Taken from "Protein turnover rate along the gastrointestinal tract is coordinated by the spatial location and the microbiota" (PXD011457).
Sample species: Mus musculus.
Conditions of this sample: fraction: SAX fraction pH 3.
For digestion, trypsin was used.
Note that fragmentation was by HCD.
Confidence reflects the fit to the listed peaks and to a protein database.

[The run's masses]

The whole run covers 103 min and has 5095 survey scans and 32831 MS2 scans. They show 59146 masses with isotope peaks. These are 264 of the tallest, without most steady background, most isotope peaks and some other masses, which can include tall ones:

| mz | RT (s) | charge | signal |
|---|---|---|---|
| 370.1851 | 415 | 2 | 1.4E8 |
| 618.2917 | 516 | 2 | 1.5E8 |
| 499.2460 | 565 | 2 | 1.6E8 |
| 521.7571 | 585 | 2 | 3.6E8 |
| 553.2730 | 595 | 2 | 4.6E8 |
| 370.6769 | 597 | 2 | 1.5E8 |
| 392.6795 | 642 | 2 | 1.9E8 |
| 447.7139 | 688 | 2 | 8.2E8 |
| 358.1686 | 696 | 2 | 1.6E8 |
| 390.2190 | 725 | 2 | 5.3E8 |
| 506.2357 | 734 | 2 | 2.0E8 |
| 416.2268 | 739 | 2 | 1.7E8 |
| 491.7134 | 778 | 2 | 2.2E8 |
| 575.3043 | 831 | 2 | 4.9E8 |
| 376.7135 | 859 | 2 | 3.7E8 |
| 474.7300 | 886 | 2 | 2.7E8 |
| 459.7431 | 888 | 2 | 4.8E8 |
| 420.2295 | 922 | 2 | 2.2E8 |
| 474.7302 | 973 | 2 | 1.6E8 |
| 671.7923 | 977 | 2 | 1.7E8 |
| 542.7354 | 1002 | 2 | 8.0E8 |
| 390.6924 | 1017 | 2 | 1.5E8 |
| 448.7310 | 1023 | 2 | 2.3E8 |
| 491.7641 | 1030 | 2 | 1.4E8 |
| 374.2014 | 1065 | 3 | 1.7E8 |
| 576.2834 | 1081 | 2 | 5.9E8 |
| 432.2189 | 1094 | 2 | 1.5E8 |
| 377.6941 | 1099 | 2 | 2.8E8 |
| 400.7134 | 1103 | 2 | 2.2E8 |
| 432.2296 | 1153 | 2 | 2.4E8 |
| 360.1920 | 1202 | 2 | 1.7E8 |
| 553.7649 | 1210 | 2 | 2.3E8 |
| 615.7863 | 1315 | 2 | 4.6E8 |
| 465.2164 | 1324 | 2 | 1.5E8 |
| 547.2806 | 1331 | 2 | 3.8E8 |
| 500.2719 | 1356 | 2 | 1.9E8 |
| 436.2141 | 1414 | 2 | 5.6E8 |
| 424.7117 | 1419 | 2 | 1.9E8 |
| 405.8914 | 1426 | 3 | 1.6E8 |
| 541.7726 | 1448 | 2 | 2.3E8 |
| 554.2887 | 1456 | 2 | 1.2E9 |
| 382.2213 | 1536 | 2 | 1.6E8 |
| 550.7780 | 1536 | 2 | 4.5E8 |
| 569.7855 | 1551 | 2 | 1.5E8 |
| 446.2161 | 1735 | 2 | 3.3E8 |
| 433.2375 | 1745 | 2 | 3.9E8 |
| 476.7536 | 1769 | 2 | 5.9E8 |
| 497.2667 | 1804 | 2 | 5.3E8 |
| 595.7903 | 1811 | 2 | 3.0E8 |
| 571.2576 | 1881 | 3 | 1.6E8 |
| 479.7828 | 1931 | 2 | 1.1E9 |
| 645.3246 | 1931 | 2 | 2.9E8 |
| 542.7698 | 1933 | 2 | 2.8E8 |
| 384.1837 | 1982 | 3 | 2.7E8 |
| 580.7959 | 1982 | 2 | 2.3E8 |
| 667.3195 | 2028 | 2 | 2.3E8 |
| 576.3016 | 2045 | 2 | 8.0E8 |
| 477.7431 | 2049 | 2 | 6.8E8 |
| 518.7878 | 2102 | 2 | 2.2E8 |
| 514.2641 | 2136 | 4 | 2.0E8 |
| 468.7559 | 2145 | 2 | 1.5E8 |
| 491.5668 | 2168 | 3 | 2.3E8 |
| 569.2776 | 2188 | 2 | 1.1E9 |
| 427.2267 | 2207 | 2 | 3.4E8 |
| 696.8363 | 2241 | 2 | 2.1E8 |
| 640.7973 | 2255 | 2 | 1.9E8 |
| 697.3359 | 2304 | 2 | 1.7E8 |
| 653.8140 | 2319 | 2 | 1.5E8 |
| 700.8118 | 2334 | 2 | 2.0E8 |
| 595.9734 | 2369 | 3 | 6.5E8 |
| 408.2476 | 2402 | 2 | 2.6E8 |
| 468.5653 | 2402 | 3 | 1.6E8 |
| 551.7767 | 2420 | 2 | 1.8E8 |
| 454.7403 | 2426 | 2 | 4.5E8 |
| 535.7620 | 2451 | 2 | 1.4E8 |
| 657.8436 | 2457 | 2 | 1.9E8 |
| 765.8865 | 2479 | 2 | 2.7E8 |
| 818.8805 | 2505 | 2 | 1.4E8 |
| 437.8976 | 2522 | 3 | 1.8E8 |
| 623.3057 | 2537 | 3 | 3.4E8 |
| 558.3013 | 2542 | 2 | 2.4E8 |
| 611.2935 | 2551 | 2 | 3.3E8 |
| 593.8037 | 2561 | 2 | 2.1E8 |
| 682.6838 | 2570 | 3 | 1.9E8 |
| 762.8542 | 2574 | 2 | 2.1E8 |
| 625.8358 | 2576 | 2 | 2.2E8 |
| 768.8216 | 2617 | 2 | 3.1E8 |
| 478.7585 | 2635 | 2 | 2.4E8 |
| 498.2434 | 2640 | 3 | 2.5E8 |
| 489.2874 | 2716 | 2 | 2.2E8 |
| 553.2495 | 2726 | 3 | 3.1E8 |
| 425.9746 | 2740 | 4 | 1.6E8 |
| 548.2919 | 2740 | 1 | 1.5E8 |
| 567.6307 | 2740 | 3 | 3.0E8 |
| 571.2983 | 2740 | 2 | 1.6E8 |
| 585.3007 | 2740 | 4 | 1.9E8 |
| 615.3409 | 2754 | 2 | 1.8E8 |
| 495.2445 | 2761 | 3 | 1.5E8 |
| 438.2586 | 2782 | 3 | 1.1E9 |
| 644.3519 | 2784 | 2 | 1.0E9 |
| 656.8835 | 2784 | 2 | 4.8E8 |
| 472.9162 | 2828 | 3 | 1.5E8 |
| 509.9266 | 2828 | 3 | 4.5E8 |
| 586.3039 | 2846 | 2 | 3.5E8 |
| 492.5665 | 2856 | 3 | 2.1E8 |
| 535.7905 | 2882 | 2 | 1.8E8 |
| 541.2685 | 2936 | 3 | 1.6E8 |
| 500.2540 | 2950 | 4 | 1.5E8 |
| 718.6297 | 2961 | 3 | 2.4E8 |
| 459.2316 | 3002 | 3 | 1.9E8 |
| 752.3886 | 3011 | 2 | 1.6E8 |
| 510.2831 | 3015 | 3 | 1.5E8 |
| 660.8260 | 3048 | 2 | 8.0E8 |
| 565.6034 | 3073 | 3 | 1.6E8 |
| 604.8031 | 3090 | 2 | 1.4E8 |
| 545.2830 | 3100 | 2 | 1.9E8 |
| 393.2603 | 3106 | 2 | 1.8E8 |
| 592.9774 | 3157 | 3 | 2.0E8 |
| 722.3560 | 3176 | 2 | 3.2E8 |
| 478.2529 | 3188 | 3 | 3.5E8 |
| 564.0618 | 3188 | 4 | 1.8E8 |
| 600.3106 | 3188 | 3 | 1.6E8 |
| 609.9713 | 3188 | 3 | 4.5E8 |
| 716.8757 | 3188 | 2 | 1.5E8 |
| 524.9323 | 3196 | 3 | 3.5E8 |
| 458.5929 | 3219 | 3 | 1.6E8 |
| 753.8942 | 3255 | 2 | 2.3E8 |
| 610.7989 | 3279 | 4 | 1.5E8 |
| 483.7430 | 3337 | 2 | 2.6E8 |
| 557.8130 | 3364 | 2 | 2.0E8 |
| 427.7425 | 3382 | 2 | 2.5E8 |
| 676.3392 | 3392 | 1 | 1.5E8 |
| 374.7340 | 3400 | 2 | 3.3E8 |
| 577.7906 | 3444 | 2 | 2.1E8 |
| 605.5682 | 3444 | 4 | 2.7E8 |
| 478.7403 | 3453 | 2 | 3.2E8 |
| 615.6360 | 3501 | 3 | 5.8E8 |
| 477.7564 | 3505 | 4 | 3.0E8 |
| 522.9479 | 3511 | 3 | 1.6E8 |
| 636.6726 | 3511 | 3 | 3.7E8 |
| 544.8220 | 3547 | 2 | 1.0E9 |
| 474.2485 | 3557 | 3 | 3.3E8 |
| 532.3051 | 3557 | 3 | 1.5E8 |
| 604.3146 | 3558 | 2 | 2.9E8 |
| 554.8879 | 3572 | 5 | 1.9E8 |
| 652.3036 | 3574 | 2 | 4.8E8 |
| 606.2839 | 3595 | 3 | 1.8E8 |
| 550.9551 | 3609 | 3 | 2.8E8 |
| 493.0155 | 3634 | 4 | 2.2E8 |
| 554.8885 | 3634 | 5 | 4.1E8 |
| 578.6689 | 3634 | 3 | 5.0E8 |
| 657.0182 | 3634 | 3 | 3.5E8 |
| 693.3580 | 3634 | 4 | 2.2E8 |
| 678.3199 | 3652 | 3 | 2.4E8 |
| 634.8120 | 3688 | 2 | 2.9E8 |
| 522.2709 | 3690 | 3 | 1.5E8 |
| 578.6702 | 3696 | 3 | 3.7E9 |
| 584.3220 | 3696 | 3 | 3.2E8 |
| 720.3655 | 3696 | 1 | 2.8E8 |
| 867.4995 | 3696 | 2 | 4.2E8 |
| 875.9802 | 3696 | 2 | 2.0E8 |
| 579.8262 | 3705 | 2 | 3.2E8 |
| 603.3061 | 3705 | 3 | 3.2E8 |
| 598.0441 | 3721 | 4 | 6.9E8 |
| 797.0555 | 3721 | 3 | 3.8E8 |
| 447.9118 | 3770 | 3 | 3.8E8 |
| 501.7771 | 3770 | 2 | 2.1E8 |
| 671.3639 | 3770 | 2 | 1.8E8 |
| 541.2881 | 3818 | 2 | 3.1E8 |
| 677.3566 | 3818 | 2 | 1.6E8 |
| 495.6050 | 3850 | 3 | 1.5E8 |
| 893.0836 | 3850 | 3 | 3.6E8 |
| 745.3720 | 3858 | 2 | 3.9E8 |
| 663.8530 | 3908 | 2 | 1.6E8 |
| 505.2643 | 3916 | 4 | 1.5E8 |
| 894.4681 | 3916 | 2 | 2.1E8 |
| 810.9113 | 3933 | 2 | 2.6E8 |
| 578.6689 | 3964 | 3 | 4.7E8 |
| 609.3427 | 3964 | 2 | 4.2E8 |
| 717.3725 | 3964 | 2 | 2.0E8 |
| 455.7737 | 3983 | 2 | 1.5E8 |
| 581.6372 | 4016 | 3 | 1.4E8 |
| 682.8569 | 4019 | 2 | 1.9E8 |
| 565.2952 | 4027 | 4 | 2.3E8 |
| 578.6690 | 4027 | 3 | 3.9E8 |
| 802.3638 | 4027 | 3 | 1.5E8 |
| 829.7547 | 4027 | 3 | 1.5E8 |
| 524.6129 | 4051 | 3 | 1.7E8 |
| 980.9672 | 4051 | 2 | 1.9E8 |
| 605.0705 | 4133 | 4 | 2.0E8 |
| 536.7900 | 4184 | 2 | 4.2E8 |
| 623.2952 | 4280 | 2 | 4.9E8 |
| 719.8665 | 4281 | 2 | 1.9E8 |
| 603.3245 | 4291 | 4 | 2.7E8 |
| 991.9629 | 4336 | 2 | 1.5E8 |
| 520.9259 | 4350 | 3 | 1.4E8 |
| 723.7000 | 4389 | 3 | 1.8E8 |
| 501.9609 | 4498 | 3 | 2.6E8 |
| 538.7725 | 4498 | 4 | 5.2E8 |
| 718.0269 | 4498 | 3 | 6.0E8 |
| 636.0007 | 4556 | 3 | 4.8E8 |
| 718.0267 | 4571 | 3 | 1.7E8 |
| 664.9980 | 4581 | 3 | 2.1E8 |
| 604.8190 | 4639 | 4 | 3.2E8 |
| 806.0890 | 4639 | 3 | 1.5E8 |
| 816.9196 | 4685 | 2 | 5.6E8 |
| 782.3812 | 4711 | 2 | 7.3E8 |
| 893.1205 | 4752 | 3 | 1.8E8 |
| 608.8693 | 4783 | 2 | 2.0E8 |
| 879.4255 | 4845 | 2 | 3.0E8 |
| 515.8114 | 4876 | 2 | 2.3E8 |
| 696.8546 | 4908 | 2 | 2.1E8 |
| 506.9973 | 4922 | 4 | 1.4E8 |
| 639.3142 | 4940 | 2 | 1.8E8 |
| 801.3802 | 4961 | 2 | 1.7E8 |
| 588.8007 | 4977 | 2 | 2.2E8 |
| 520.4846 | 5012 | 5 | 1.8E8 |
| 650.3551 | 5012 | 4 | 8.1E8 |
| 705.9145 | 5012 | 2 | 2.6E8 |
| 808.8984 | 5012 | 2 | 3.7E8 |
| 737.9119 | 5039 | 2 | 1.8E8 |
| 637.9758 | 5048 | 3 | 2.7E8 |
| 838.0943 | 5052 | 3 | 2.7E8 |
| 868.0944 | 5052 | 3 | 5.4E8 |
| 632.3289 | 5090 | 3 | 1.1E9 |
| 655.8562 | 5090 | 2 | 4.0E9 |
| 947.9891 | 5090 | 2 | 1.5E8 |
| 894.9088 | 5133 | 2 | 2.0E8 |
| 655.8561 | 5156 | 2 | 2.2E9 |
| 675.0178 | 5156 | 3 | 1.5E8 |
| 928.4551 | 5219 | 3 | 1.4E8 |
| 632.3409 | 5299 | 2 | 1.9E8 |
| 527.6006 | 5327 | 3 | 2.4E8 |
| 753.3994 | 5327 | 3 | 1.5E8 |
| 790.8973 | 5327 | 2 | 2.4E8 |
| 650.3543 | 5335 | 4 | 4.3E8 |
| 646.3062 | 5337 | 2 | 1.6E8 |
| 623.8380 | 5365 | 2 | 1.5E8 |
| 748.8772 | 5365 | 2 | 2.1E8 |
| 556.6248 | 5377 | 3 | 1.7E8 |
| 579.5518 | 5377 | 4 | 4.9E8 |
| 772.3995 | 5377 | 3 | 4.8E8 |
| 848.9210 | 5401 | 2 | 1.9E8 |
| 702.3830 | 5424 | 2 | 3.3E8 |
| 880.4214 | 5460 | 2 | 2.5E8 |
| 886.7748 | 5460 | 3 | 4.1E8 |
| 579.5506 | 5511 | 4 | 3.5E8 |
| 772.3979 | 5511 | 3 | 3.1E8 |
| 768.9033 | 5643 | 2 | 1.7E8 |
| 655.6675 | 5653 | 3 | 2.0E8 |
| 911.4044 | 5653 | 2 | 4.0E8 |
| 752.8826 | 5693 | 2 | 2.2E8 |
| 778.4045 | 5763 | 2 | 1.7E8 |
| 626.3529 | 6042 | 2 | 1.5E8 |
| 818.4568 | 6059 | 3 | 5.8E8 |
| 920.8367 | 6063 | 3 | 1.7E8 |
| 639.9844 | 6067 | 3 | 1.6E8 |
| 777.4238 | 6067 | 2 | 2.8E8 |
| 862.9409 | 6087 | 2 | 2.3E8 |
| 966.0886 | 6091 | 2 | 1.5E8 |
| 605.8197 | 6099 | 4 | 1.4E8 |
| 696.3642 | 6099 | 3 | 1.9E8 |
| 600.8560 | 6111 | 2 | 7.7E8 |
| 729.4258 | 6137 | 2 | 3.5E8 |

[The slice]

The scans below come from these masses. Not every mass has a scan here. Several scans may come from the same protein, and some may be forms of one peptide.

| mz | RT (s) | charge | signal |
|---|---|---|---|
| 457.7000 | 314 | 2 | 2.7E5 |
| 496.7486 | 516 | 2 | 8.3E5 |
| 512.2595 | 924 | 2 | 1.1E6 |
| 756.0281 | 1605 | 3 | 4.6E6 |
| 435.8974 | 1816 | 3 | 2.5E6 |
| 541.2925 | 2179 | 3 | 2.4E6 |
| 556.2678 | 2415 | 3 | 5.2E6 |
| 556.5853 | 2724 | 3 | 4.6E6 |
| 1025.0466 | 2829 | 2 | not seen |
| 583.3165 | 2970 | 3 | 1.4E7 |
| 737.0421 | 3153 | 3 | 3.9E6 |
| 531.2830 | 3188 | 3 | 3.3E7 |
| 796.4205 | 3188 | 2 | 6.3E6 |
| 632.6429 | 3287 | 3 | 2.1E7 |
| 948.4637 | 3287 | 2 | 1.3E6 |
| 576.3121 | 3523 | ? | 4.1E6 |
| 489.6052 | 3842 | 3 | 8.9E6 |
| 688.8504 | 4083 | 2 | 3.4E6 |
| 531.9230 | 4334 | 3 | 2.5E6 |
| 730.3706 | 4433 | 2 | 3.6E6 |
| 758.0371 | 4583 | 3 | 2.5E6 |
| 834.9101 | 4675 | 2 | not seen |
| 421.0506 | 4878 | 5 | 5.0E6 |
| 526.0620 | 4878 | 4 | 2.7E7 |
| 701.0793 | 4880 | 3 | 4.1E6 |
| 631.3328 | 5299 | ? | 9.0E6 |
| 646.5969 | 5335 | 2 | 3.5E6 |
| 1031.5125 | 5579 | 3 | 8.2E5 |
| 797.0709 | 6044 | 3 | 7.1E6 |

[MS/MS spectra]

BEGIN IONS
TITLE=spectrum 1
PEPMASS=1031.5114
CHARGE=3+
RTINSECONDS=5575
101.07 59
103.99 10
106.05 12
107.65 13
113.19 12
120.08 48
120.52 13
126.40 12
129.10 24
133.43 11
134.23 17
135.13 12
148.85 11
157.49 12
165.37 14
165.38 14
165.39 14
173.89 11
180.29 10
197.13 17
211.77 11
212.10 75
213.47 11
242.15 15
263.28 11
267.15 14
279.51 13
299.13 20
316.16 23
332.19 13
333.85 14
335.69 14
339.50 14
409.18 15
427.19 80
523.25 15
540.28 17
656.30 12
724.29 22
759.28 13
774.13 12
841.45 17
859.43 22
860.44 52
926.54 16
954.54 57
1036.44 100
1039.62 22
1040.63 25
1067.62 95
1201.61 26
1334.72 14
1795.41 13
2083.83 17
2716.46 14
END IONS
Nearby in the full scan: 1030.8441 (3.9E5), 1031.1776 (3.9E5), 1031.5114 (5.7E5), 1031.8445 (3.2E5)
Interpretation: NISRLEQILPNSQLVFSDPSQC[+57.0215]DSNTK at M+2 [about even, 55%]; alternatively another sequence or form [about even, 45%]
Source protein: F-BAR domain only protein 2 (Fcho2, Q3UQN2), if the peptide is right
Annotated peaks:
724.29: y6
1036.44: y9
954.54: b8
1067.62: b9
129.10: y1-H2O
926.54: a8
1039.62: a9
299.13: int PNS
427.19: int PNSQ
540.28: int PNSQL
101.07: imm Q
120.08: imm F
1040.63: a9 iso1

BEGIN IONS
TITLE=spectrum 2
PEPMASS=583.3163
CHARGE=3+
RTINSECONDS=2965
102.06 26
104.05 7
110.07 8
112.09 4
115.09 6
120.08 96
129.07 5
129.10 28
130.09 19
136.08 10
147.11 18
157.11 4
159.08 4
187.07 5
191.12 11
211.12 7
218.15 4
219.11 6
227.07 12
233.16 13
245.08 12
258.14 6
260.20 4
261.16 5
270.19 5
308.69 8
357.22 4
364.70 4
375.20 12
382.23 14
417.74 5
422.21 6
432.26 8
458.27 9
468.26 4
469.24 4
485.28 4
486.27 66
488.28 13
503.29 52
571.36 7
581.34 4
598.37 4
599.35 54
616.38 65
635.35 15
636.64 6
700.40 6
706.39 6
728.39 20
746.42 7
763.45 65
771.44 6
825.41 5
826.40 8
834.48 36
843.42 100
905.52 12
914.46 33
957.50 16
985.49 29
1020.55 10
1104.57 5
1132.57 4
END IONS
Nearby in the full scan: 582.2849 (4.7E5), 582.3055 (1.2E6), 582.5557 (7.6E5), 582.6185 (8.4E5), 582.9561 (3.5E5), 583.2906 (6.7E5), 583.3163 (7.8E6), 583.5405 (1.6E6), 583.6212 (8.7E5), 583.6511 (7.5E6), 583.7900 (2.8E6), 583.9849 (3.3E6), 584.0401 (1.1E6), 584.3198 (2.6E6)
Interpretation: RISEIEDAAFLAREK [almost certain, 99%]
Source protein: Erlin-1 (Erlin1, Q91X78)
Annotated peaks:
147.11: y1
432.26: y3
503.29: y4
616.38: y5
308.69: y5^2
763.45: y6
382.23: y6^2
834.48: y7
417.74: y7^2
905.52: y8
1020.55: y9
270.19: b2
357.22: b3
486.27: b4
599.35: b5
728.39: b6
364.70: b6^2
843.42: b7
422.21: b7^2
914.46: b8
985.49: b9
1132.57: b10
129.10: y1-H2O
130.09: y1-NH3
258.14: y2-H2O
485.28: y4-H2O
598.37: y5-H2O
746.42: y6-NH3
468.26: b4-H2O
469.24: b4-NH3
581.34: b5-H2O
825.41: b7-H2O
826.40: b7-NH3
458.27: a4
571.36: a5
700.40: a6
957.50: a9
1104.57: a10
159.08: int DA-CO
187.07: int DA
191.12: int AF-CO
219.11: int AF
227.07: int ED-H2O
233.16: int FL-CO
245.08: int ED
261.16: int FL
102.06: imm E
112.09: imm R-NH3
120.08: imm F

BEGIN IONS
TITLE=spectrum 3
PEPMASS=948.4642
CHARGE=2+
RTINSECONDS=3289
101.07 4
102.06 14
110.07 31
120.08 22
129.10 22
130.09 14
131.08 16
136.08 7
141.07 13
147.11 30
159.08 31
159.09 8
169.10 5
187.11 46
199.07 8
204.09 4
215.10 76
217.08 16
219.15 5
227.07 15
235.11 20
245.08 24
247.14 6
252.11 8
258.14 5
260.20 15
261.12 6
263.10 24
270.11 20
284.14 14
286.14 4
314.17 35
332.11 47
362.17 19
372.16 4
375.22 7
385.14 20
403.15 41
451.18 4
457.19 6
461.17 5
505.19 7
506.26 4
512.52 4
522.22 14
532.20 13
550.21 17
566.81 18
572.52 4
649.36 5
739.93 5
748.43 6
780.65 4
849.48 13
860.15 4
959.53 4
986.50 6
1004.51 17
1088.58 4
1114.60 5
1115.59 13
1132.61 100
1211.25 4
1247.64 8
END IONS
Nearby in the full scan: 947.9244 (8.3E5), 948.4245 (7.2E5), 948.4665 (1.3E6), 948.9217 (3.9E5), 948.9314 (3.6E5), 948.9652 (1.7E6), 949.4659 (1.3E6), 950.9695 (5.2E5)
Interpretation: ASEDFVDPWTVRTSSAK [almost certain, 99%]
Source protein: Tryptophan--tRNA ligase, cytoplasmic (Wars1, P32921)
Annotated peaks:
147.11: y1
649.36: y6
748.43: y7
849.48: y8
1132.61: y10
566.81: y10^2
1247.64: y11
159.08: b2
403.15: b4
550.21: b5
129.10: y1-H2O
130.09: y1-NH3
1114.60: y10-H2O
1115.59: y10-NH3
141.07: b2-H2O
270.11: b3-H2O
385.14: b4-H2O
532.20: b5-H2O
131.08: a2
522.22: a5
187.11: int VD-CO
199.07: int SE-H2O
215.10: int VD
217.08: int SE
219.15: int FV-CO
227.07: int ED-H2O
235.11: int DF-CO
245.08: int ED
247.14: int FV
263.10: int DF
284.14: int PW
332.11: int SED
362.17: int DFV
102.06: imm E
120.08: imm F
159.09: imm W

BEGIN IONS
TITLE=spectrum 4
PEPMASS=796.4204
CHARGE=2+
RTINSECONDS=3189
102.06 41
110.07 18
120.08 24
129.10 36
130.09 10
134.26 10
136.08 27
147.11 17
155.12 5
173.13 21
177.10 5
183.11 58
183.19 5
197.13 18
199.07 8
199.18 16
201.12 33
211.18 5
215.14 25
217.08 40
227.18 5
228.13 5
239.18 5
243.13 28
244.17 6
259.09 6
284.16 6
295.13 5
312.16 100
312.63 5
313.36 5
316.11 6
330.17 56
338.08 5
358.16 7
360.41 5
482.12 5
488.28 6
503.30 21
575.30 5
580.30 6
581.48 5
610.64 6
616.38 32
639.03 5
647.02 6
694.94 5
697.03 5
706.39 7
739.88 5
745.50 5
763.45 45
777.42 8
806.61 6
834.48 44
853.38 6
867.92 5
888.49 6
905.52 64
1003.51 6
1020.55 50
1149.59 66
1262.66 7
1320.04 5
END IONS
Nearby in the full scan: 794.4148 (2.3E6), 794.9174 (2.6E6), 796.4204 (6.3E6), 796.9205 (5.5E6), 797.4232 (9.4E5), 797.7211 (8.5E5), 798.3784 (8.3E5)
Against scan 2, the neutral mass is about 156.10 Da lighter. The peaks in common include that scan's y1, y4, y5, y6, y7, y8 and y9. Moved by the same mass: scan 2's b3 to 201.12 (b2 here), b4 to 330.17 (b3 here).
Interpretation: ISEIEDAAFLAREK [almost certain, 99%]
Source protein: Erlin-1 (Erlin1, Q91X78) (or a close relative)
Annotated peaks:
147.11: y1
503.30: y4
616.38: y5
763.45: y6
834.48: y7
905.52: y8
1020.55: y9
1149.59: y10
575.30: y10^2
1262.66: y11
739.88: y13^2
201.12: b2
330.17: b3
129.10: y1-H2O
130.09: y1-NH3
888.49: y8-NH3
1003.51: y9-NH3
183.11: b2-H2O
312.16: b3-H2O
173.13: a2
199.07: int SE-H2O
215.14: int EI-CO
217.08: int SE
243.13: int EI
316.11: int EDA
358.16: int IED
102.06: imm E
120.08: imm F

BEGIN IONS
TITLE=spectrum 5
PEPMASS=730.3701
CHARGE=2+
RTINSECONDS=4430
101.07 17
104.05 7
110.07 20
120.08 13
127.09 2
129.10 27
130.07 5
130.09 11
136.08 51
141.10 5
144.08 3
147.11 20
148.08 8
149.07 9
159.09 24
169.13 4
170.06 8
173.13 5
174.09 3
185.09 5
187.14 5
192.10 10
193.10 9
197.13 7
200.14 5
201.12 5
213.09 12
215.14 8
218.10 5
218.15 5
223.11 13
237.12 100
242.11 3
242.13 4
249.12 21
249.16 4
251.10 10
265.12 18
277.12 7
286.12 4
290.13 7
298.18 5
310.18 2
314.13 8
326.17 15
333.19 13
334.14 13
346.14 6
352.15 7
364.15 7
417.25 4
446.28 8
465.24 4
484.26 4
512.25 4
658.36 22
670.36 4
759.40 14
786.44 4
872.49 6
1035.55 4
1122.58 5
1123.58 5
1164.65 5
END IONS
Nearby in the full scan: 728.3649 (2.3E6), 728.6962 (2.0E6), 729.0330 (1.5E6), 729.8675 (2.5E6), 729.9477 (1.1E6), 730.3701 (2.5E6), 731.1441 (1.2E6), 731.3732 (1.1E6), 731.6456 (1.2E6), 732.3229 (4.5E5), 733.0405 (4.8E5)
Interpretation: WMQDLNAAIQAAK [highly likely, 90%]
Source protein: FERM, ARHGEF and pleckstrin domain-containing protein 2 (Farp2, Q91VS8)
Annotated peaks:
147.11: y1
218.15: y2
417.25: y4
786.44: y8
129.10: y1-H2O
130.09: y1-NH3
200.14: y2-H2O
201.12: y2-NH3
290.13: a2
101.07: imm Q
104.05: imm M
159.09: imm W

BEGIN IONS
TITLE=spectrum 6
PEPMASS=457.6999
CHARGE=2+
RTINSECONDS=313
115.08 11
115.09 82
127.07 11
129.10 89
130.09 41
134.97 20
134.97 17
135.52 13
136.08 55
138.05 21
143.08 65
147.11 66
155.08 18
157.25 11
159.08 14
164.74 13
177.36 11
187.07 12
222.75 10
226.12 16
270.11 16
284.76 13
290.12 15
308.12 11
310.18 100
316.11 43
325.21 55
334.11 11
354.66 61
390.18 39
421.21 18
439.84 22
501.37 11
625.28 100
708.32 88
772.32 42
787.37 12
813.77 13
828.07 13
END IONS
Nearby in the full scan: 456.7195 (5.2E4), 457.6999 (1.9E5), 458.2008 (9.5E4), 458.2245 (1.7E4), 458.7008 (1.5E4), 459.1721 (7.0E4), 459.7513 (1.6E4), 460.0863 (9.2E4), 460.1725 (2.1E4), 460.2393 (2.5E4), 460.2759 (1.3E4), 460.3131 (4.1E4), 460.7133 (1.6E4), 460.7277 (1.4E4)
Interpretation: AAM[+15.9949]GEEYK [almost certain, 99%]
Source protein: Tryptophan--tRNA ligase, cytoplasmic (Wars1, P32921)
Annotated peaks:
147.11: y1
310.18: y2
625.28: y5
772.32: y6
143.08: b2
290.12: b3
129.10: y1-H2O
130.09: y1-NH3
421.21: y3-H2O
708.32: y6-CH4SO
226.12: b3-CH4SO
115.09: a2
159.08: int GE-CO
187.07: int GE
316.11: int GEE
334.11: int M[+15.9949]GE
136.08: imm Y

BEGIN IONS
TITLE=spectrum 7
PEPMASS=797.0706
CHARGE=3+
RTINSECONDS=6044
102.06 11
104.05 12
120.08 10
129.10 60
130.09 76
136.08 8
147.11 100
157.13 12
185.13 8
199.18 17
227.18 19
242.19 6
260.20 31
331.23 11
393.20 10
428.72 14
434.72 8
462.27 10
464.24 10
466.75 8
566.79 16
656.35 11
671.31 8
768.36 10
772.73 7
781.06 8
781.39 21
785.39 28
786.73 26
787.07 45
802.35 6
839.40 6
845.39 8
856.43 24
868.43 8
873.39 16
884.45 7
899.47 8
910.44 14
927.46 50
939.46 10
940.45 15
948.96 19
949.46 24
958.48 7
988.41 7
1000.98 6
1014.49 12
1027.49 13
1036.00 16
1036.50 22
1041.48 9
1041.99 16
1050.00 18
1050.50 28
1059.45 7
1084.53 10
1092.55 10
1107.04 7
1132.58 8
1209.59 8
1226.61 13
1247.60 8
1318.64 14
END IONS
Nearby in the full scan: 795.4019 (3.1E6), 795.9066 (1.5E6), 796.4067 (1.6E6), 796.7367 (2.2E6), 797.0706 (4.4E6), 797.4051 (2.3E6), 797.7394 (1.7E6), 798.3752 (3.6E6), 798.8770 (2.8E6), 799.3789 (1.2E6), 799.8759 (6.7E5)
Interpretation: KQC[+57.0215]ASLQAAIADAEQRGEMALK [highly likely, 90%]
Annotated peaks:
147.11: y1
260.20: y2
331.23: y3
462.27: y4
466.75: y8^2
1132.58: y10
566.79: y10^2
1247.60: y11
1318.64: y12
958.48: b9
129.10: y1-H2O
130.09: y1-NH3
242.19: y2-H2O
899.47: y17-NH3^2
120.08: b2-H2O^2
102.06: imm E
104.05: imm M

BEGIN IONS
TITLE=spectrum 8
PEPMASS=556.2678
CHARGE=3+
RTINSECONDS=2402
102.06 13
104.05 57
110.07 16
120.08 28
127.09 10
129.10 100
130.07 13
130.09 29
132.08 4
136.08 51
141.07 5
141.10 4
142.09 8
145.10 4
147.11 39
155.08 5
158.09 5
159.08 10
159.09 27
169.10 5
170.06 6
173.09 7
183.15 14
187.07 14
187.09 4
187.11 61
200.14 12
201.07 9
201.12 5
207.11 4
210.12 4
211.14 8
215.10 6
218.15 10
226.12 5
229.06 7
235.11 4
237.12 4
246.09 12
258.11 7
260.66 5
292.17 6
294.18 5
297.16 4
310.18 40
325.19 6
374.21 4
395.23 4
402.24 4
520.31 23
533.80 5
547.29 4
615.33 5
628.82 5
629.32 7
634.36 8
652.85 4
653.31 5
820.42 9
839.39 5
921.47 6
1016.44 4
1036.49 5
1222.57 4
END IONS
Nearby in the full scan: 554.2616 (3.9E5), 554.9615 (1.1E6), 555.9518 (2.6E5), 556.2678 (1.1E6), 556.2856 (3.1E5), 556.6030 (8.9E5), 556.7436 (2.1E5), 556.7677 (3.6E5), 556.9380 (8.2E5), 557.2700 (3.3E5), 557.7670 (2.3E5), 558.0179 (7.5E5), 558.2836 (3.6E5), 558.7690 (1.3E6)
Interpretation: MNAKWDTGENPIYK [almost certain, 99%]
Source protein: Integrin beta-1 (Itgb1, P09055)
Annotated peaks:
147.11: y1
310.18: y2
520.31: y4
260.66: y4^2
634.36: y5
820.42: y7
921.47: y8
1036.49: y9
1222.57: y10
246.09: b2
129.10: y1-H2O
130.09: y1-NH3
292.17: y2-H2O
229.06: b2-NH3
325.19: int NPI
374.21: int PIY
102.06: imm E
104.05: imm M
136.08: imm Y
159.09: imm W

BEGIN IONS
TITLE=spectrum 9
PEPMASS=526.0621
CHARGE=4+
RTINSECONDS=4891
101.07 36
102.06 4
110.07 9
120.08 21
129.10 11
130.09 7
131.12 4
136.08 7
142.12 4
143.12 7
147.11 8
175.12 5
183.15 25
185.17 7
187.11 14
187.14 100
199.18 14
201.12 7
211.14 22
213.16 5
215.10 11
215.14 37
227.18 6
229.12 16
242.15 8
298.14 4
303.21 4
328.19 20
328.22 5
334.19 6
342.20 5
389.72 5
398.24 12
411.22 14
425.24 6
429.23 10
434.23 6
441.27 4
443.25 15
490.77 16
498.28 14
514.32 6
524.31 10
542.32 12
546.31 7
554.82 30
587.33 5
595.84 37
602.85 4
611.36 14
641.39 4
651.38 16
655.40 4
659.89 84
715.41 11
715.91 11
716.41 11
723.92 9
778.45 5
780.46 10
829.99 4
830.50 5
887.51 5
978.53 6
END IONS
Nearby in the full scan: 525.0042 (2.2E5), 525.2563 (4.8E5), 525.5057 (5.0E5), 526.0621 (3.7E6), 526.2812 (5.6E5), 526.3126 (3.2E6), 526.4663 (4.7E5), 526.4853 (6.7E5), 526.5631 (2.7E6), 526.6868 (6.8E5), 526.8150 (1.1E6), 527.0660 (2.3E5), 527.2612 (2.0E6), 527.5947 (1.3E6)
Interpretation: TLIDVLQPLIAEHQARRK [almost certain, 99%]
Source protein: Tryptophan--tRNA ligase, cytoplasmic (Wars1, P32921)
Annotated peaks:
147.11: y1
303.21: y2
398.24: y6^2
498.28: y8^2
554.82: y9^2
611.36: y10^2
659.89: y11^2
723.92: y12^2
780.46: y13^2
829.99: y14^2
887.51: y15^2
215.14: b2
328.22: b3
443.25: b4
542.32: b5
655.40: b6
129.10: y1-H2O
130.09: y1-NH3
641.39: y5-NH3
778.45: y6-NH3
389.72: y6-NH3^2
978.53: y8-NH3
546.31: y9-NH3^2
602.85: y10-NH3^2
651.38: y11-NH3^2
715.41: y12-NH3^2
425.24: b4-H2O
524.31: b5-H2O
187.14: a2
514.32: a5
183.15: int PL-CO
185.17: int VL-CO
187.11: int DV-CO
199.18: int LI-CO
201.12: int ID-CO
211.14: int PL
213.16: int VL
215.10: int DV
227.18: int LI
229.12: int ID
242.15: int LQ
328.19: int IDV
342.20: int LID
441.27: int LIDV
101.07: imm Q
102.06: imm E
110.07: imm H
715.91: y12-NH3^2 iso1
716.41: y12-NH3^2 iso2
830.50: y14^2 iso1

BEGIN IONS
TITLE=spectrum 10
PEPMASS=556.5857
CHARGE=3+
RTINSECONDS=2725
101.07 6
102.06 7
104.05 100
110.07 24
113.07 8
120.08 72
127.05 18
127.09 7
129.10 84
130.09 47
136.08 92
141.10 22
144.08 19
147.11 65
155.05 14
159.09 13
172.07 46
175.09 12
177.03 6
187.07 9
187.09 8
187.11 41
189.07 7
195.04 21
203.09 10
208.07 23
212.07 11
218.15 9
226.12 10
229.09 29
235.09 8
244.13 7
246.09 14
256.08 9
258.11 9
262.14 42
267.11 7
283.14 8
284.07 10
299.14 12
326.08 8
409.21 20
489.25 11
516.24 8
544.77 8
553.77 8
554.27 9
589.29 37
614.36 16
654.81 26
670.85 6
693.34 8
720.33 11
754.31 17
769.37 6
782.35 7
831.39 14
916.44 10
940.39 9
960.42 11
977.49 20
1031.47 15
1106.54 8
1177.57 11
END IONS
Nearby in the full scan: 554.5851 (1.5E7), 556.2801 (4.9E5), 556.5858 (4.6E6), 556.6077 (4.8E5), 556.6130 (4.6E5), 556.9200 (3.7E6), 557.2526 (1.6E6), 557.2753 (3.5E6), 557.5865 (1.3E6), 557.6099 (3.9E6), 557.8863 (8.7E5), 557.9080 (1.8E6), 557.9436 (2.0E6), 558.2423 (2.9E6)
Interpretation: NGGMMAEGARHFFDK [almost certain, 99%]
Source protein: Translational activator of cytochrome c oxidase 1 (Taco1, Q8K0Z7)
Annotated peaks:
147.11: y1
262.14: y2
409.21: y3
693.34: y5
977.49: y8
489.25: y8^2
1106.54: y9
553.77: y9^2
1177.57: y10
589.29: y10^2
654.81: y11^2
720.33: y12^2
172.07: b2
229.09: b3
129.10: y1-H2O
130.09: y1-NH3
244.13: y2-H2O
544.77: y9-H2O^2
155.05: b2-NH3
212.07: b3-NH3
144.08: a2
175.09: int MA-CO
187.07: int EG
189.07: int GM
203.09: int MA
246.09: int GGM
258.11: int AEG
102.06: imm E
104.05: imm M
110.07: imm H
120.08: imm F
554.27: y9^2 iso1

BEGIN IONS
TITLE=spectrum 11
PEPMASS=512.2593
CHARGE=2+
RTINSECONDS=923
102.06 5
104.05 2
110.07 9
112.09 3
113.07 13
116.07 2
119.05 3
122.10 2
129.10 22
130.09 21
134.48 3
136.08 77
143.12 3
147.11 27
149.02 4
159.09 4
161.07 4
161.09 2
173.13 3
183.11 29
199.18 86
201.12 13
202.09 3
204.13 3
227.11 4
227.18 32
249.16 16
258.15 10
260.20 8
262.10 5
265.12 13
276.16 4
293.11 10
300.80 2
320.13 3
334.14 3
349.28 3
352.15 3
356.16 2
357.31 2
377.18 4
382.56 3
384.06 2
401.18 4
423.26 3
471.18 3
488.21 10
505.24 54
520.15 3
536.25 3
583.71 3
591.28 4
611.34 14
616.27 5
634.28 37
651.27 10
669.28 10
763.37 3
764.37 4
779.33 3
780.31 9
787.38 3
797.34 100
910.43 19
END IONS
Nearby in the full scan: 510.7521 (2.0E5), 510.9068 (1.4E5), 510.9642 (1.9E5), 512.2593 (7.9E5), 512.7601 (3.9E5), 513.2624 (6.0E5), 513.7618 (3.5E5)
Interpretation: LLYESRDQ [almost certain, 99%]
Source protein: Zinc finger FYVE domain-containing protein 21 (Zfyve21, Q8VCM3)
Annotated peaks:
262.10: y2
505.24: y4
634.28: y5
797.34: y6
910.43: y7
227.18: b2
401.18: y3-NH3
488.21: y4-NH3
616.27: y5-H2O
779.33: y6-H2O
780.31: y6-NH3
199.18: a2
265.12: int YE-CO
293.11: int YE
536.25: int YESR
102.06: imm E
112.09: imm R-NH3
136.08: imm Y

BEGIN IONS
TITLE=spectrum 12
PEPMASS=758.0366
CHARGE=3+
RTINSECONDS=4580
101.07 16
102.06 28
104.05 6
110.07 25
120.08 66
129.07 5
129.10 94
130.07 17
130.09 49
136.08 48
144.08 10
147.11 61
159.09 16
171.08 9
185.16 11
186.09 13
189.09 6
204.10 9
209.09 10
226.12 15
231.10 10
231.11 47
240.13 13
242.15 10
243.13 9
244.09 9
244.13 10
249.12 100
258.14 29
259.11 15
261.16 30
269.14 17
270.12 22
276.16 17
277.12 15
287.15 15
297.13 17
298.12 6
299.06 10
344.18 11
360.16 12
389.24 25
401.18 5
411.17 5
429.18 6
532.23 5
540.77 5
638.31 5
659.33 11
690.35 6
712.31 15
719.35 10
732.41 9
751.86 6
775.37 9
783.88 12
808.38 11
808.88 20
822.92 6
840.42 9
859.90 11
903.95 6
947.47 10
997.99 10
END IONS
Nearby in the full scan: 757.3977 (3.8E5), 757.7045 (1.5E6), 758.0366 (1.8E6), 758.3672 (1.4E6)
Interpretation: EFTSYFQRHDEVLTELEK at M+1 [highly likely, 90%]
Source protein: FERM, ARHGEF and pleckstrin domain-containing protein 2 (Farp2, Q91VS8)
Annotated peaks:
147.11: y1
276.16: y2
389.24: y3
732.41: y6
903.95: y14^2
947.47: y15^2
997.99: y16^2
277.12: b2
129.10: y1-H2O
130.09: y1-NH3
258.14: y2-H2O
130.07: y2-NH3^2
259.11: b2-H2O
360.16: b3-H2O
102.06: a1
249.12: a2
171.08: int TS-H2O
189.09: int TS
231.10: int TE
243.13: int EL
344.18: int LTE
101.07: imm Q
110.07: imm H
120.08: imm F
136.08: imm Y

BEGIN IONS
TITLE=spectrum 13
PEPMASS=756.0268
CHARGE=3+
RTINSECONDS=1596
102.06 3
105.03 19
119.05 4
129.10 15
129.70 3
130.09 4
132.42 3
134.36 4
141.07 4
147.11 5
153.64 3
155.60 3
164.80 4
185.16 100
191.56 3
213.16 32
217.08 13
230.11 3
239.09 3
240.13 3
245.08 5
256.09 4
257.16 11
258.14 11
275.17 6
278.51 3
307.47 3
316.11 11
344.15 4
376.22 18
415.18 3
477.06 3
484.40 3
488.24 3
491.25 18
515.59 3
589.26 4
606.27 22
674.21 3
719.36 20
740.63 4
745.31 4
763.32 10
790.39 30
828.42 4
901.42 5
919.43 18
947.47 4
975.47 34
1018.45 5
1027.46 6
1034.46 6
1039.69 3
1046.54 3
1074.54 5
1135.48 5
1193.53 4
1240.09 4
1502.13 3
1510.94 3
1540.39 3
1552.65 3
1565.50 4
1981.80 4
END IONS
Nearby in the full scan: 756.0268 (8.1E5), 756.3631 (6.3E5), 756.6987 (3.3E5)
Interpretation: VITSDRSSEVGTDEALDDTQK [almost certain, 99%]
Source protein: STE20-like serine/threonine-protein kinase (Slk, O54988)
Annotated peaks:
147.11: y1
275.17: y2
376.22: y3
491.25: y4
606.27: y5
719.36: y6
790.39: y7
919.43: y8
1034.46: y9
1027.46: y19^2
213.16: b2
975.47: b9
488.24: b9^2
1074.54: b10
129.10: y1-H2O
130.09: y1-NH3
257.16: y2-H2O
258.14: y2-NH3
901.42: y8-H2O
1018.45: y19-H2O^2
828.42: b8-H2O
185.16: a2
947.47: a9
1046.54: a10
217.08: int SE
230.11: int TQ
245.08: int DE
316.11: int DEA
344.15: int LDD
415.18: int ALDD
102.06: imm E

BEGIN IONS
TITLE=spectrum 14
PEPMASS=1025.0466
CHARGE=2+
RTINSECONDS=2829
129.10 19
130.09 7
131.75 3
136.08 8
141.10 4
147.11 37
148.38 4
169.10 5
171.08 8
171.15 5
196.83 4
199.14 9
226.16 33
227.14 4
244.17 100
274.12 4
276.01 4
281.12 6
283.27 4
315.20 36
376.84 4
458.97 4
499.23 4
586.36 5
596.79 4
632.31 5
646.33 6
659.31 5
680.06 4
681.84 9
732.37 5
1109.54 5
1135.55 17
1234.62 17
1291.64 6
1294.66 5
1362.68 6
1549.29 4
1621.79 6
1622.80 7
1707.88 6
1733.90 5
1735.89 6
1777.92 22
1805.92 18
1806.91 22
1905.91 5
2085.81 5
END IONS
Interpretation: VVYLRC[+57.0215]TGGEVGATSALAPK [almost certain, 99%]
Source protein: Large ribosomal subunit protein uL11 (Rpl12, P35979)
Annotated peaks:
147.11: y1
244.17: y2
315.20: y3
586.36: y6
199.14: b2
1135.55: b10
1234.62: b11
1291.64: b12
646.33: b12^2
1362.68: b13
681.84: b13^2
732.37: b14^2
1621.79: b16
1805.92: b18
129.10: y1-H2O
130.09: y1-NH3
226.16: y2-H2O
227.14: y2-NH3
171.15: a2
1777.92: a18
141.10: int AP-CO
169.10: int AP
136.08: imm Y
1622.80: b16 iso1
1806.91: b18 iso1

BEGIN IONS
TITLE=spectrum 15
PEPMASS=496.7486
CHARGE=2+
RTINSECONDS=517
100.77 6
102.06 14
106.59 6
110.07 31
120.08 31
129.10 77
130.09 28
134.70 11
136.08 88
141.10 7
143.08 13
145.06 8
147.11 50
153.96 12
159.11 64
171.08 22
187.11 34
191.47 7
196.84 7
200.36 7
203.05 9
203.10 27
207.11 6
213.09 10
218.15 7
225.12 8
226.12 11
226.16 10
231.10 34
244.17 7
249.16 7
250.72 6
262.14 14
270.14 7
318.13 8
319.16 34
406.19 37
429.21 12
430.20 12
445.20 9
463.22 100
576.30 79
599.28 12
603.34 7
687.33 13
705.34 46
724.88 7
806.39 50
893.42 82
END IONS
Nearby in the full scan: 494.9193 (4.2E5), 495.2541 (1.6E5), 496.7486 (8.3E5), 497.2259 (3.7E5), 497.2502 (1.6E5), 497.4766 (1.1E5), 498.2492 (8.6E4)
Interpretation: VSTELGSGDK [almost certain, 99%]
Source protein: Protein LZIC (Lzic, Q8K3C3)
Annotated peaks:
147.11: y1
262.14: y2
319.16: y3
406.19: y4
463.22: y5
576.30: y6
705.34: y7
806.39: y8
893.42: y9
187.11: b2
129.10: y1-H2O
130.09: y1-NH3
445.20: y5-H2O
687.33: y7-H2O
270.14: b3-H2O
159.11: a2
145.06: int GS
203.10: int TE-CO
213.09: int TE-H2O
231.10: int TE
318.13: int STE
102.06: imm E

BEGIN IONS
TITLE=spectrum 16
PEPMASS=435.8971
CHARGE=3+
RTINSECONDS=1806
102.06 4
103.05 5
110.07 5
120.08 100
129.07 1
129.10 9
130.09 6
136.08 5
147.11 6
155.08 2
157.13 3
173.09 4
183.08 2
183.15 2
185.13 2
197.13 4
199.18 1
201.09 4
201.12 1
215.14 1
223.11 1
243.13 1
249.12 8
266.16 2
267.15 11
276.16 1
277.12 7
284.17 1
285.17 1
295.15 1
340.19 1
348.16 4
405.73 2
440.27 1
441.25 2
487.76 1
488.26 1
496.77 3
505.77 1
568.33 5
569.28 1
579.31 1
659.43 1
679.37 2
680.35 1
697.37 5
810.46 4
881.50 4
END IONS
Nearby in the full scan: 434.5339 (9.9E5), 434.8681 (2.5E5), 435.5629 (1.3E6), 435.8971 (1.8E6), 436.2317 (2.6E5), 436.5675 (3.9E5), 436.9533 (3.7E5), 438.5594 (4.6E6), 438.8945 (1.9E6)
Interpretation: FFEALEQRHK at M+1 [almost certain, 99%]
Source protein: Rho guanine nucleotide exchange factor 16 (Arhgef16, Q3U5C8)
Annotated peaks:
147.11: y1
284.17: y2
440.27: y3
568.33: y4
697.37: y5
810.46: y6
405.73: y6^2
881.50: y7
441.25: y7^2
505.77: y8^2
579.31: y9^2
295.15: b2
129.10: y1-H2O
130.09: y1-NH3
266.16: y2-H2O
276.16: y4-NH3^2
679.37: y5-H2O
680.35: y5-NH3
340.19: y5-H2O^2
496.77: y8-H2O^2
267.15: a2
157.13: int AL-CO
173.09: int EA-CO
183.08: int EA-H2O
185.13: int AL
201.09: int EA
215.14: int LE-CO
243.13: int LE
249.12: int FE-CO
277.12: int FE
285.17: int QR
348.16: int FEA
102.06: imm E
110.07: imm H
120.08: imm F

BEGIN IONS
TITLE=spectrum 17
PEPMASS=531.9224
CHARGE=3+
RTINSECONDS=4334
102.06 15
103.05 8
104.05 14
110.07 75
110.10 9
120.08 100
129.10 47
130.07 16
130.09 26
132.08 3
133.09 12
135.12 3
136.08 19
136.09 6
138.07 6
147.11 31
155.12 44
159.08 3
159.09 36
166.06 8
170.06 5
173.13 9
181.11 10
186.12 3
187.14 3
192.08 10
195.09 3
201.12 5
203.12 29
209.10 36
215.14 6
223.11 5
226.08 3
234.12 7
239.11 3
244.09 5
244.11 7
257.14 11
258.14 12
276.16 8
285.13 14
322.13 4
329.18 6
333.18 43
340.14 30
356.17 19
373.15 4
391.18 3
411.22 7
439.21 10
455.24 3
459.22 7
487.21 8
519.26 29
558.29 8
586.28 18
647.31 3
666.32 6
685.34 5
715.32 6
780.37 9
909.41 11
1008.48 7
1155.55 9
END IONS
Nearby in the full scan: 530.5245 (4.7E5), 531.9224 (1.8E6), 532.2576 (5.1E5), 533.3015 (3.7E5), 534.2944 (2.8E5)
Interpretation: VMAHFVENFWGEK [almost certain, 99%]
Source protein: F-BAR domain only protein 2 (Fcho2, Q3UQN2)
Annotated peaks:
147.11: y1
276.16: y2
333.18: y3
519.26: y4
666.32: y5
780.37: y6
909.41: y7
1008.48: y8
1155.55: y9
439.21: b4
586.28: b5
685.34: b6
129.10: y1-H2O
130.09: y1-NH3
258.14: y2-H2O
715.32: b12-H2O^2
203.12: a2
411.22: a4
558.29: a5
181.11: int AH-CO
209.10: int AH
226.08: int EN-H2O
244.09: int EN
244.11: int WG
257.14: int HF-CO
285.13: int HF
340.14: int MAH
356.17: int AHF
373.15: int WGE
391.18: int FWG
455.24: int AHFV
487.21: int MAHF
102.06: imm E
104.05: imm M
110.07: imm H
120.08: imm F
159.09: imm W

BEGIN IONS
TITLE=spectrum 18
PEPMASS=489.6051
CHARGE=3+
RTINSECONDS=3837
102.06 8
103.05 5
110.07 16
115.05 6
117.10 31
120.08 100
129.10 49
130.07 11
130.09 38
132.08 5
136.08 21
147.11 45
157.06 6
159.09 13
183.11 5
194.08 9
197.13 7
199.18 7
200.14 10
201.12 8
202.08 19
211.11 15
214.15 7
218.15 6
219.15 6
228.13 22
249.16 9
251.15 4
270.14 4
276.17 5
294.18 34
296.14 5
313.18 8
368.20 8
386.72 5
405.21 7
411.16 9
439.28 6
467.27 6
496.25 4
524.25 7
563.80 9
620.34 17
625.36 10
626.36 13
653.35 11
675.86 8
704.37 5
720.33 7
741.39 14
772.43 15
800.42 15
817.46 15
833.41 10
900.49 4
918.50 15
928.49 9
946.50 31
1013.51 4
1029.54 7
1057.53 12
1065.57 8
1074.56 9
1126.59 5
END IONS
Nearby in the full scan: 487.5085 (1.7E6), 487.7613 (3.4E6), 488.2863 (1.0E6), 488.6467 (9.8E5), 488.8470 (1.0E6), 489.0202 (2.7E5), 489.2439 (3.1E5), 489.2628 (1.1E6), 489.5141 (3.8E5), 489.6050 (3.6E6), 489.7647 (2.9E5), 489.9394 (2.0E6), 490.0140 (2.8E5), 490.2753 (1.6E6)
Interpretation: VQLLTRGFEEFK [highly likely, 90%]
Source protein: Protein PML (Pml, Q60953)
Annotated peaks:
147.11: y1
294.18: y2
1013.51: y8
1126.59: y9
563.80: y9^2
620.34: y10^2
228.13: b2
129.10: y1-H2O
130.09: y1-NH3
276.17: y2-H2O
405.21: y3-H2O
675.86: y11-NH3^2
211.11: b2-NH3
200.14: a2
102.06: imm E
120.08: imm F
Likely also present: GGPRVWFVSNIDGTHIAK (4+), giving b2 115.05, y2 218.15, b4 368.20, b5 467.27, y6 626.36, b6 653.35, y7 741.39, b7 800.42

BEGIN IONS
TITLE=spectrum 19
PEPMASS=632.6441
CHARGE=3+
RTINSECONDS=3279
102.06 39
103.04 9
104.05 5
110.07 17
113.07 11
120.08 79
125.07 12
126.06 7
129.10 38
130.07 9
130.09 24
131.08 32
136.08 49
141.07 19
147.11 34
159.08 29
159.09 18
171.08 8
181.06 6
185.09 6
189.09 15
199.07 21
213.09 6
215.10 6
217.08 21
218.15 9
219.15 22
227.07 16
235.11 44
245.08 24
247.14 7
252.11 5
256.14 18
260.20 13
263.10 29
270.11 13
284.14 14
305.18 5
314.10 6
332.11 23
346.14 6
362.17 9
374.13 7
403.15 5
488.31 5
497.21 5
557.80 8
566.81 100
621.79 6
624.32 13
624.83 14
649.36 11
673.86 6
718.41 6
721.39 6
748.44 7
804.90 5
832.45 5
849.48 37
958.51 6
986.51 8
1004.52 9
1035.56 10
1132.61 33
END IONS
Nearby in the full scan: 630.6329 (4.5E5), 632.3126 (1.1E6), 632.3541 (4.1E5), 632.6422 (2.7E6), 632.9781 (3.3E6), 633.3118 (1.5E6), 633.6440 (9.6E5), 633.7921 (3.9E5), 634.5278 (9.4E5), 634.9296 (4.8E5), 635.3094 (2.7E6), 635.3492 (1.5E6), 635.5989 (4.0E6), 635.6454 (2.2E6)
Same neutral mass as scan 3, in a different charge state and at about the same time. The peaks in common include that scan's b2, b4, y1, y6, y7, y8, y10 and y10^2.
Interpretation: ASEDFVDPWTVRTSSAK [almost certain, 99%]
Source protein: Tryptophan--tRNA ligase, cytoplasmic (Wars1, P32921)
Annotated peaks:
147.11: y1
218.15: y2
305.18: y3
649.36: y6
748.44: y7
849.48: y8
1035.56: y9
1132.61: y10
566.81: y10^2
624.32: y11^2
673.86: y12^2
804.90: y14^2
159.08: b2
403.15: b4
129.10: y1-H2O
130.09: y1-NH3
832.45: y8-NH3
557.80: y10-H2O^2
141.07: b2-H2O
270.11: b3-H2O
131.08: a2
171.08: int TS-H2O
185.09: int DP-CO
189.09: int TS
199.07: int SE-H2O
213.09: int DP
215.10: int VD
217.08: int SE
219.15: int FV-CO
227.07: int ED-H2O
235.11: int DF-CO
245.08: int ED
247.14: int FV
256.14: int PW-CO
263.10: int DF
284.14: int PW
314.10: int SED-H2O
332.11: int SED
362.17: int DFV
102.06: imm E
120.08: imm F
159.09: imm W
624.83: y11^2 iso1

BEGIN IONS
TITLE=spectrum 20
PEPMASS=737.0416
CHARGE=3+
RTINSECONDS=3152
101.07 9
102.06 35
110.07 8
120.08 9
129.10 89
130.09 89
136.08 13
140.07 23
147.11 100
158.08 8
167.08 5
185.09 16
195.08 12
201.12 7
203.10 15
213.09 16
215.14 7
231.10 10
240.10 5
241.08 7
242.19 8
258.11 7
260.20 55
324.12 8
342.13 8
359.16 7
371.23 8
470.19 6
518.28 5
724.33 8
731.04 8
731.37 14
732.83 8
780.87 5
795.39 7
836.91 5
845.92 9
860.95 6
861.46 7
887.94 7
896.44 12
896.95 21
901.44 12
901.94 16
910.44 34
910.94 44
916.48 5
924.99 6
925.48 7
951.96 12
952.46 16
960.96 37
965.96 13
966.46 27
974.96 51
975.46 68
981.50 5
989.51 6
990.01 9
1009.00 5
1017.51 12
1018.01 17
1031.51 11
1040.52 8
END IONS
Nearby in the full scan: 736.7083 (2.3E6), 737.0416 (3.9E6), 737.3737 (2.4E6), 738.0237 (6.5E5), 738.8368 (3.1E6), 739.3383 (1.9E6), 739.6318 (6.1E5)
Interpretation: ETEQMQRYNQRLIEELK at M+1 [almost certain, 99%]
Source protein: STE20-like serine/threonine-protein kinase (Slk, O54988)
Annotated peaks:
147.11: y1
260.20: y2
518.28: y4
924.99: y14^2
989.51: y15^2
231.10: b2
732.83: b11^2
845.92: b13^2
910.44: b14^2
974.96: b15^2
1031.51: b16^2
129.10: y1-H2O
130.09: y1-NH3
242.19: y2-H2O
371.23: y3-H2O
916.48: y14-NH3^2
213.09: b2-H2O
342.13: b3-H2O
470.19: b4-H2O
724.33: b11-NH3^2
780.87: b12-NH3^2
836.91: b13-H2O^2
901.44: b14-H2O^2
901.94: b14-NH3^2
965.96: b15-H2O^2
966.46: b15-NH3^2
102.06: a1
203.10: a2
731.04: p-NH3^3
240.10: int EQ-H2O
258.11: int EQ
359.16: int TEQ
101.07: imm Q
136.08: imm Y
731.37: p-NH3^3 iso1
910.94: b14^2 iso1
975.46: b15^2 iso1
990.01: y15^2 iso1

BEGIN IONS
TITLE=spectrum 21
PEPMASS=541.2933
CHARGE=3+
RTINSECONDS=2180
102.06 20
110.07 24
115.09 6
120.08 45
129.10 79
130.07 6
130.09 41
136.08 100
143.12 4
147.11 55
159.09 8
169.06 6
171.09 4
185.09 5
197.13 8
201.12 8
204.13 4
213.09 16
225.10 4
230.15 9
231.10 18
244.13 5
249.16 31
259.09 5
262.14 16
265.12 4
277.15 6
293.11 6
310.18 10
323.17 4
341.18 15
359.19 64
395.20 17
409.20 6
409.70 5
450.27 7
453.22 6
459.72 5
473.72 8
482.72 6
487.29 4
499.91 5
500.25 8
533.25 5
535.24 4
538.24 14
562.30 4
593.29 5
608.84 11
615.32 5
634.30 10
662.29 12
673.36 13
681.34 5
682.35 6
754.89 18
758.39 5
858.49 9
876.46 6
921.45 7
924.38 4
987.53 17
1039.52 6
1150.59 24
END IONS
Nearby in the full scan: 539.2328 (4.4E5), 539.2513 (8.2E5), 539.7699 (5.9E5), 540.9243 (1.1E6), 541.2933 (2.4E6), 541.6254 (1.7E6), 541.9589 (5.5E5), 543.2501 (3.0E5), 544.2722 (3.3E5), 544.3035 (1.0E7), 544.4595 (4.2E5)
Interpretation: IYELRVMETKPDK [almost certain, 99%]
Source protein: Ubiquitin recognition factor in ER-associated degradation protein 1 (Ufd1, P70362)
Annotated peaks:
147.11: y1
262.14: y2
359.19: y3
487.29: y4
608.84: y10^2
673.36: y11^2
754.89: y12^2
277.15: b2
129.10: y1-H2O
130.09: y1-NH3
244.13: y2-H2O
341.18: y3-H2O
171.09: y3-H2O^2
249.16: a2
185.09: int PD-CO
213.09: int PD
230.15: int TK
231.10: int ET
265.12: int YE-CO
293.11: int YE
562.30: int YELR
102.06: imm E
136.08: imm Y

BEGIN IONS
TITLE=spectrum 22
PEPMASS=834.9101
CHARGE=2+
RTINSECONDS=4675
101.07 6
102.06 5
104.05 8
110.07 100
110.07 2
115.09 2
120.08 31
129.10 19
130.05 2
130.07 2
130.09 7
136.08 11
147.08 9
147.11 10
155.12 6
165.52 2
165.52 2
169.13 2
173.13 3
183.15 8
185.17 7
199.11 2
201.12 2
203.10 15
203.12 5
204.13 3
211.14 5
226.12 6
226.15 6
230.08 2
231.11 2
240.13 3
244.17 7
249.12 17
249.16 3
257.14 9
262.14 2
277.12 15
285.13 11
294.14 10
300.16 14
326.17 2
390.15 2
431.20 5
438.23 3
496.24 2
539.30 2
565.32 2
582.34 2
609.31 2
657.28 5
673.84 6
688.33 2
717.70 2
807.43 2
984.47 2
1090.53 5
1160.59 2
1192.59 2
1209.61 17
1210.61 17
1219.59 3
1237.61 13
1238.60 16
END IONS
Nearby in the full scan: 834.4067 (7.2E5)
Interpretation: EFMTPRQLSFHFQ at M+1 [about even, 40%]; alternatively another sequence or form [about even, 60%]
Source protein: Tryptophan--tRNA ligase, cytoplasmic (Wars1, P32921), if the peptide is right
Annotated peaks:
147.08: y1
294.14: y2
431.20: y3
277.12: b2
1090.53: b9
1237.61: b10
130.05: y1-NH3
390.15: b3-H2O
1219.59: b10-H2O
102.06: a1
249.12: a2
1209.61: a10
173.13: int LS-CO
199.11: int TP
201.12: int LS
257.14: int FH-CO
285.13: int FH
582.34: int PRQLS
101.07: imm Q
104.05: imm M
110.07: imm H
120.08: imm F
1210.61: a10 iso1
1238.60: b10 iso1

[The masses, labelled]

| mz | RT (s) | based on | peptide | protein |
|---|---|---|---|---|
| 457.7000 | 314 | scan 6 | AAM[+15.9949]GEEYK | Wars1 |
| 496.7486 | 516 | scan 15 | VSTELGSGDK | Lzic |
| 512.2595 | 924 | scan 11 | LLYESRDQ | Zfyve21 |
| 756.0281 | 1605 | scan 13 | VITSDRSSEVGTDEALDDTQK | Slk |
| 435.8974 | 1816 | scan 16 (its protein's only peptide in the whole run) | FFEALEQRHK at M+1 | Arhgef16 (rests on one peptide) |
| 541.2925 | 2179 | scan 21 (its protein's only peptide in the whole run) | IYELRVMETKPDK | Ufd1 (rests on one peptide) |
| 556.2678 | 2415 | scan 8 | MNAKWDTGENPIYK | Itgb1 |
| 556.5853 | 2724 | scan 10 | NGGMMAEGARHFFDK | Taco1 |
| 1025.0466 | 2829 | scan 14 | VVYLRC[+57.0215]TGGEVGATSALAPK | Rpl12 |
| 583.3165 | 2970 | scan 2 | RISEIEDAAFLAREK | Erlin1 |
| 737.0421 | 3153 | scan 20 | ETEQMQRYNQRLIEELK at M+1 | Slk |
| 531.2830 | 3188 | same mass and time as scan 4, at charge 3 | ISEIEDAAFLAREK | Erlin1 (or a close relative) |
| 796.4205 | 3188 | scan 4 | ISEIEDAAFLAREK | Erlin1 (or a close relative) |
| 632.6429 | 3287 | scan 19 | ASEDFVDPWTVRTSSAK | Wars1 |
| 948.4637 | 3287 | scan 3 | ASEDFVDPWTVRTSSAK | Wars1 |
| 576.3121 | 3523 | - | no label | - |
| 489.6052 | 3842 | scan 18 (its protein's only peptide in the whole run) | VQLLTRGFEEFK | Pml (rests on one peptide) |
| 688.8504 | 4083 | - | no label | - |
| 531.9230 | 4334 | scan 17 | VMAHFVENFWGEK | Fcho2 |
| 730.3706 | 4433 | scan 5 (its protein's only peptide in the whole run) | WMQDLNAAIQAAK | Farp2 (rests on one peptide) |
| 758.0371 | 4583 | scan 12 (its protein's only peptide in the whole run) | EFTSYFQRHDEVLTELEK at M+1 | Farp2 (rests on one peptide) |
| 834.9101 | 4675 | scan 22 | EFMTPRQLSFHFQ at M+1 (only a guess) | Wars1, if the peptide is right |
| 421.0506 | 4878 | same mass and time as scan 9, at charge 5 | TLIDVLQPLIAEHQARRK | Wars1 |
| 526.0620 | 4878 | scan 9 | TLIDVLQPLIAEHQARRK | Wars1 |
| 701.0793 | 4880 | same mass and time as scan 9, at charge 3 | TLIDVLQPLIAEHQARRK | Wars1 |
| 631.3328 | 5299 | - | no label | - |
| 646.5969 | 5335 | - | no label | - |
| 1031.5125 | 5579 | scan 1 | NISRLEQILPNSQLVFSDPSQC[+57.0215]DSNTK at M+2 (uncertain) | Fcho2, if the peptide is right |
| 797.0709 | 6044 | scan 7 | KQC[+57.0215]ASLQAAIADAEQRGEMALK | - |

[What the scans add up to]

- Scans 2 and 4: 2 peptides of Erlin-1 (Erlin1, Q91X78). These scans cover residues 243-257 of its 348 residues. 1 of the peptides could also come from a close relative.
- Scans 3, 6, 9 and 19: 3 peptides of Tryptophan--tRNA ligase, cytoplasmic (Wars1, P32921). These scans cover residues 56-63, 84-100 and 437-454 of its 481 residues. Scan 22 may belong here too.
- Scans 5 and 12: 2 peptides of FERM, ARHGEF and pleckstrin domain-containing protein 2 (Farp2, Q91VS8). These scans cover residues 635-652 and 846-858 of its 1065 residues.
- Scans 13 and 20: 2 peptides of STE20-like serine/threonine-protein kinase (Slk, O54988). These scans cover residues 536-556 and 1043-1059 of its 1233 residues.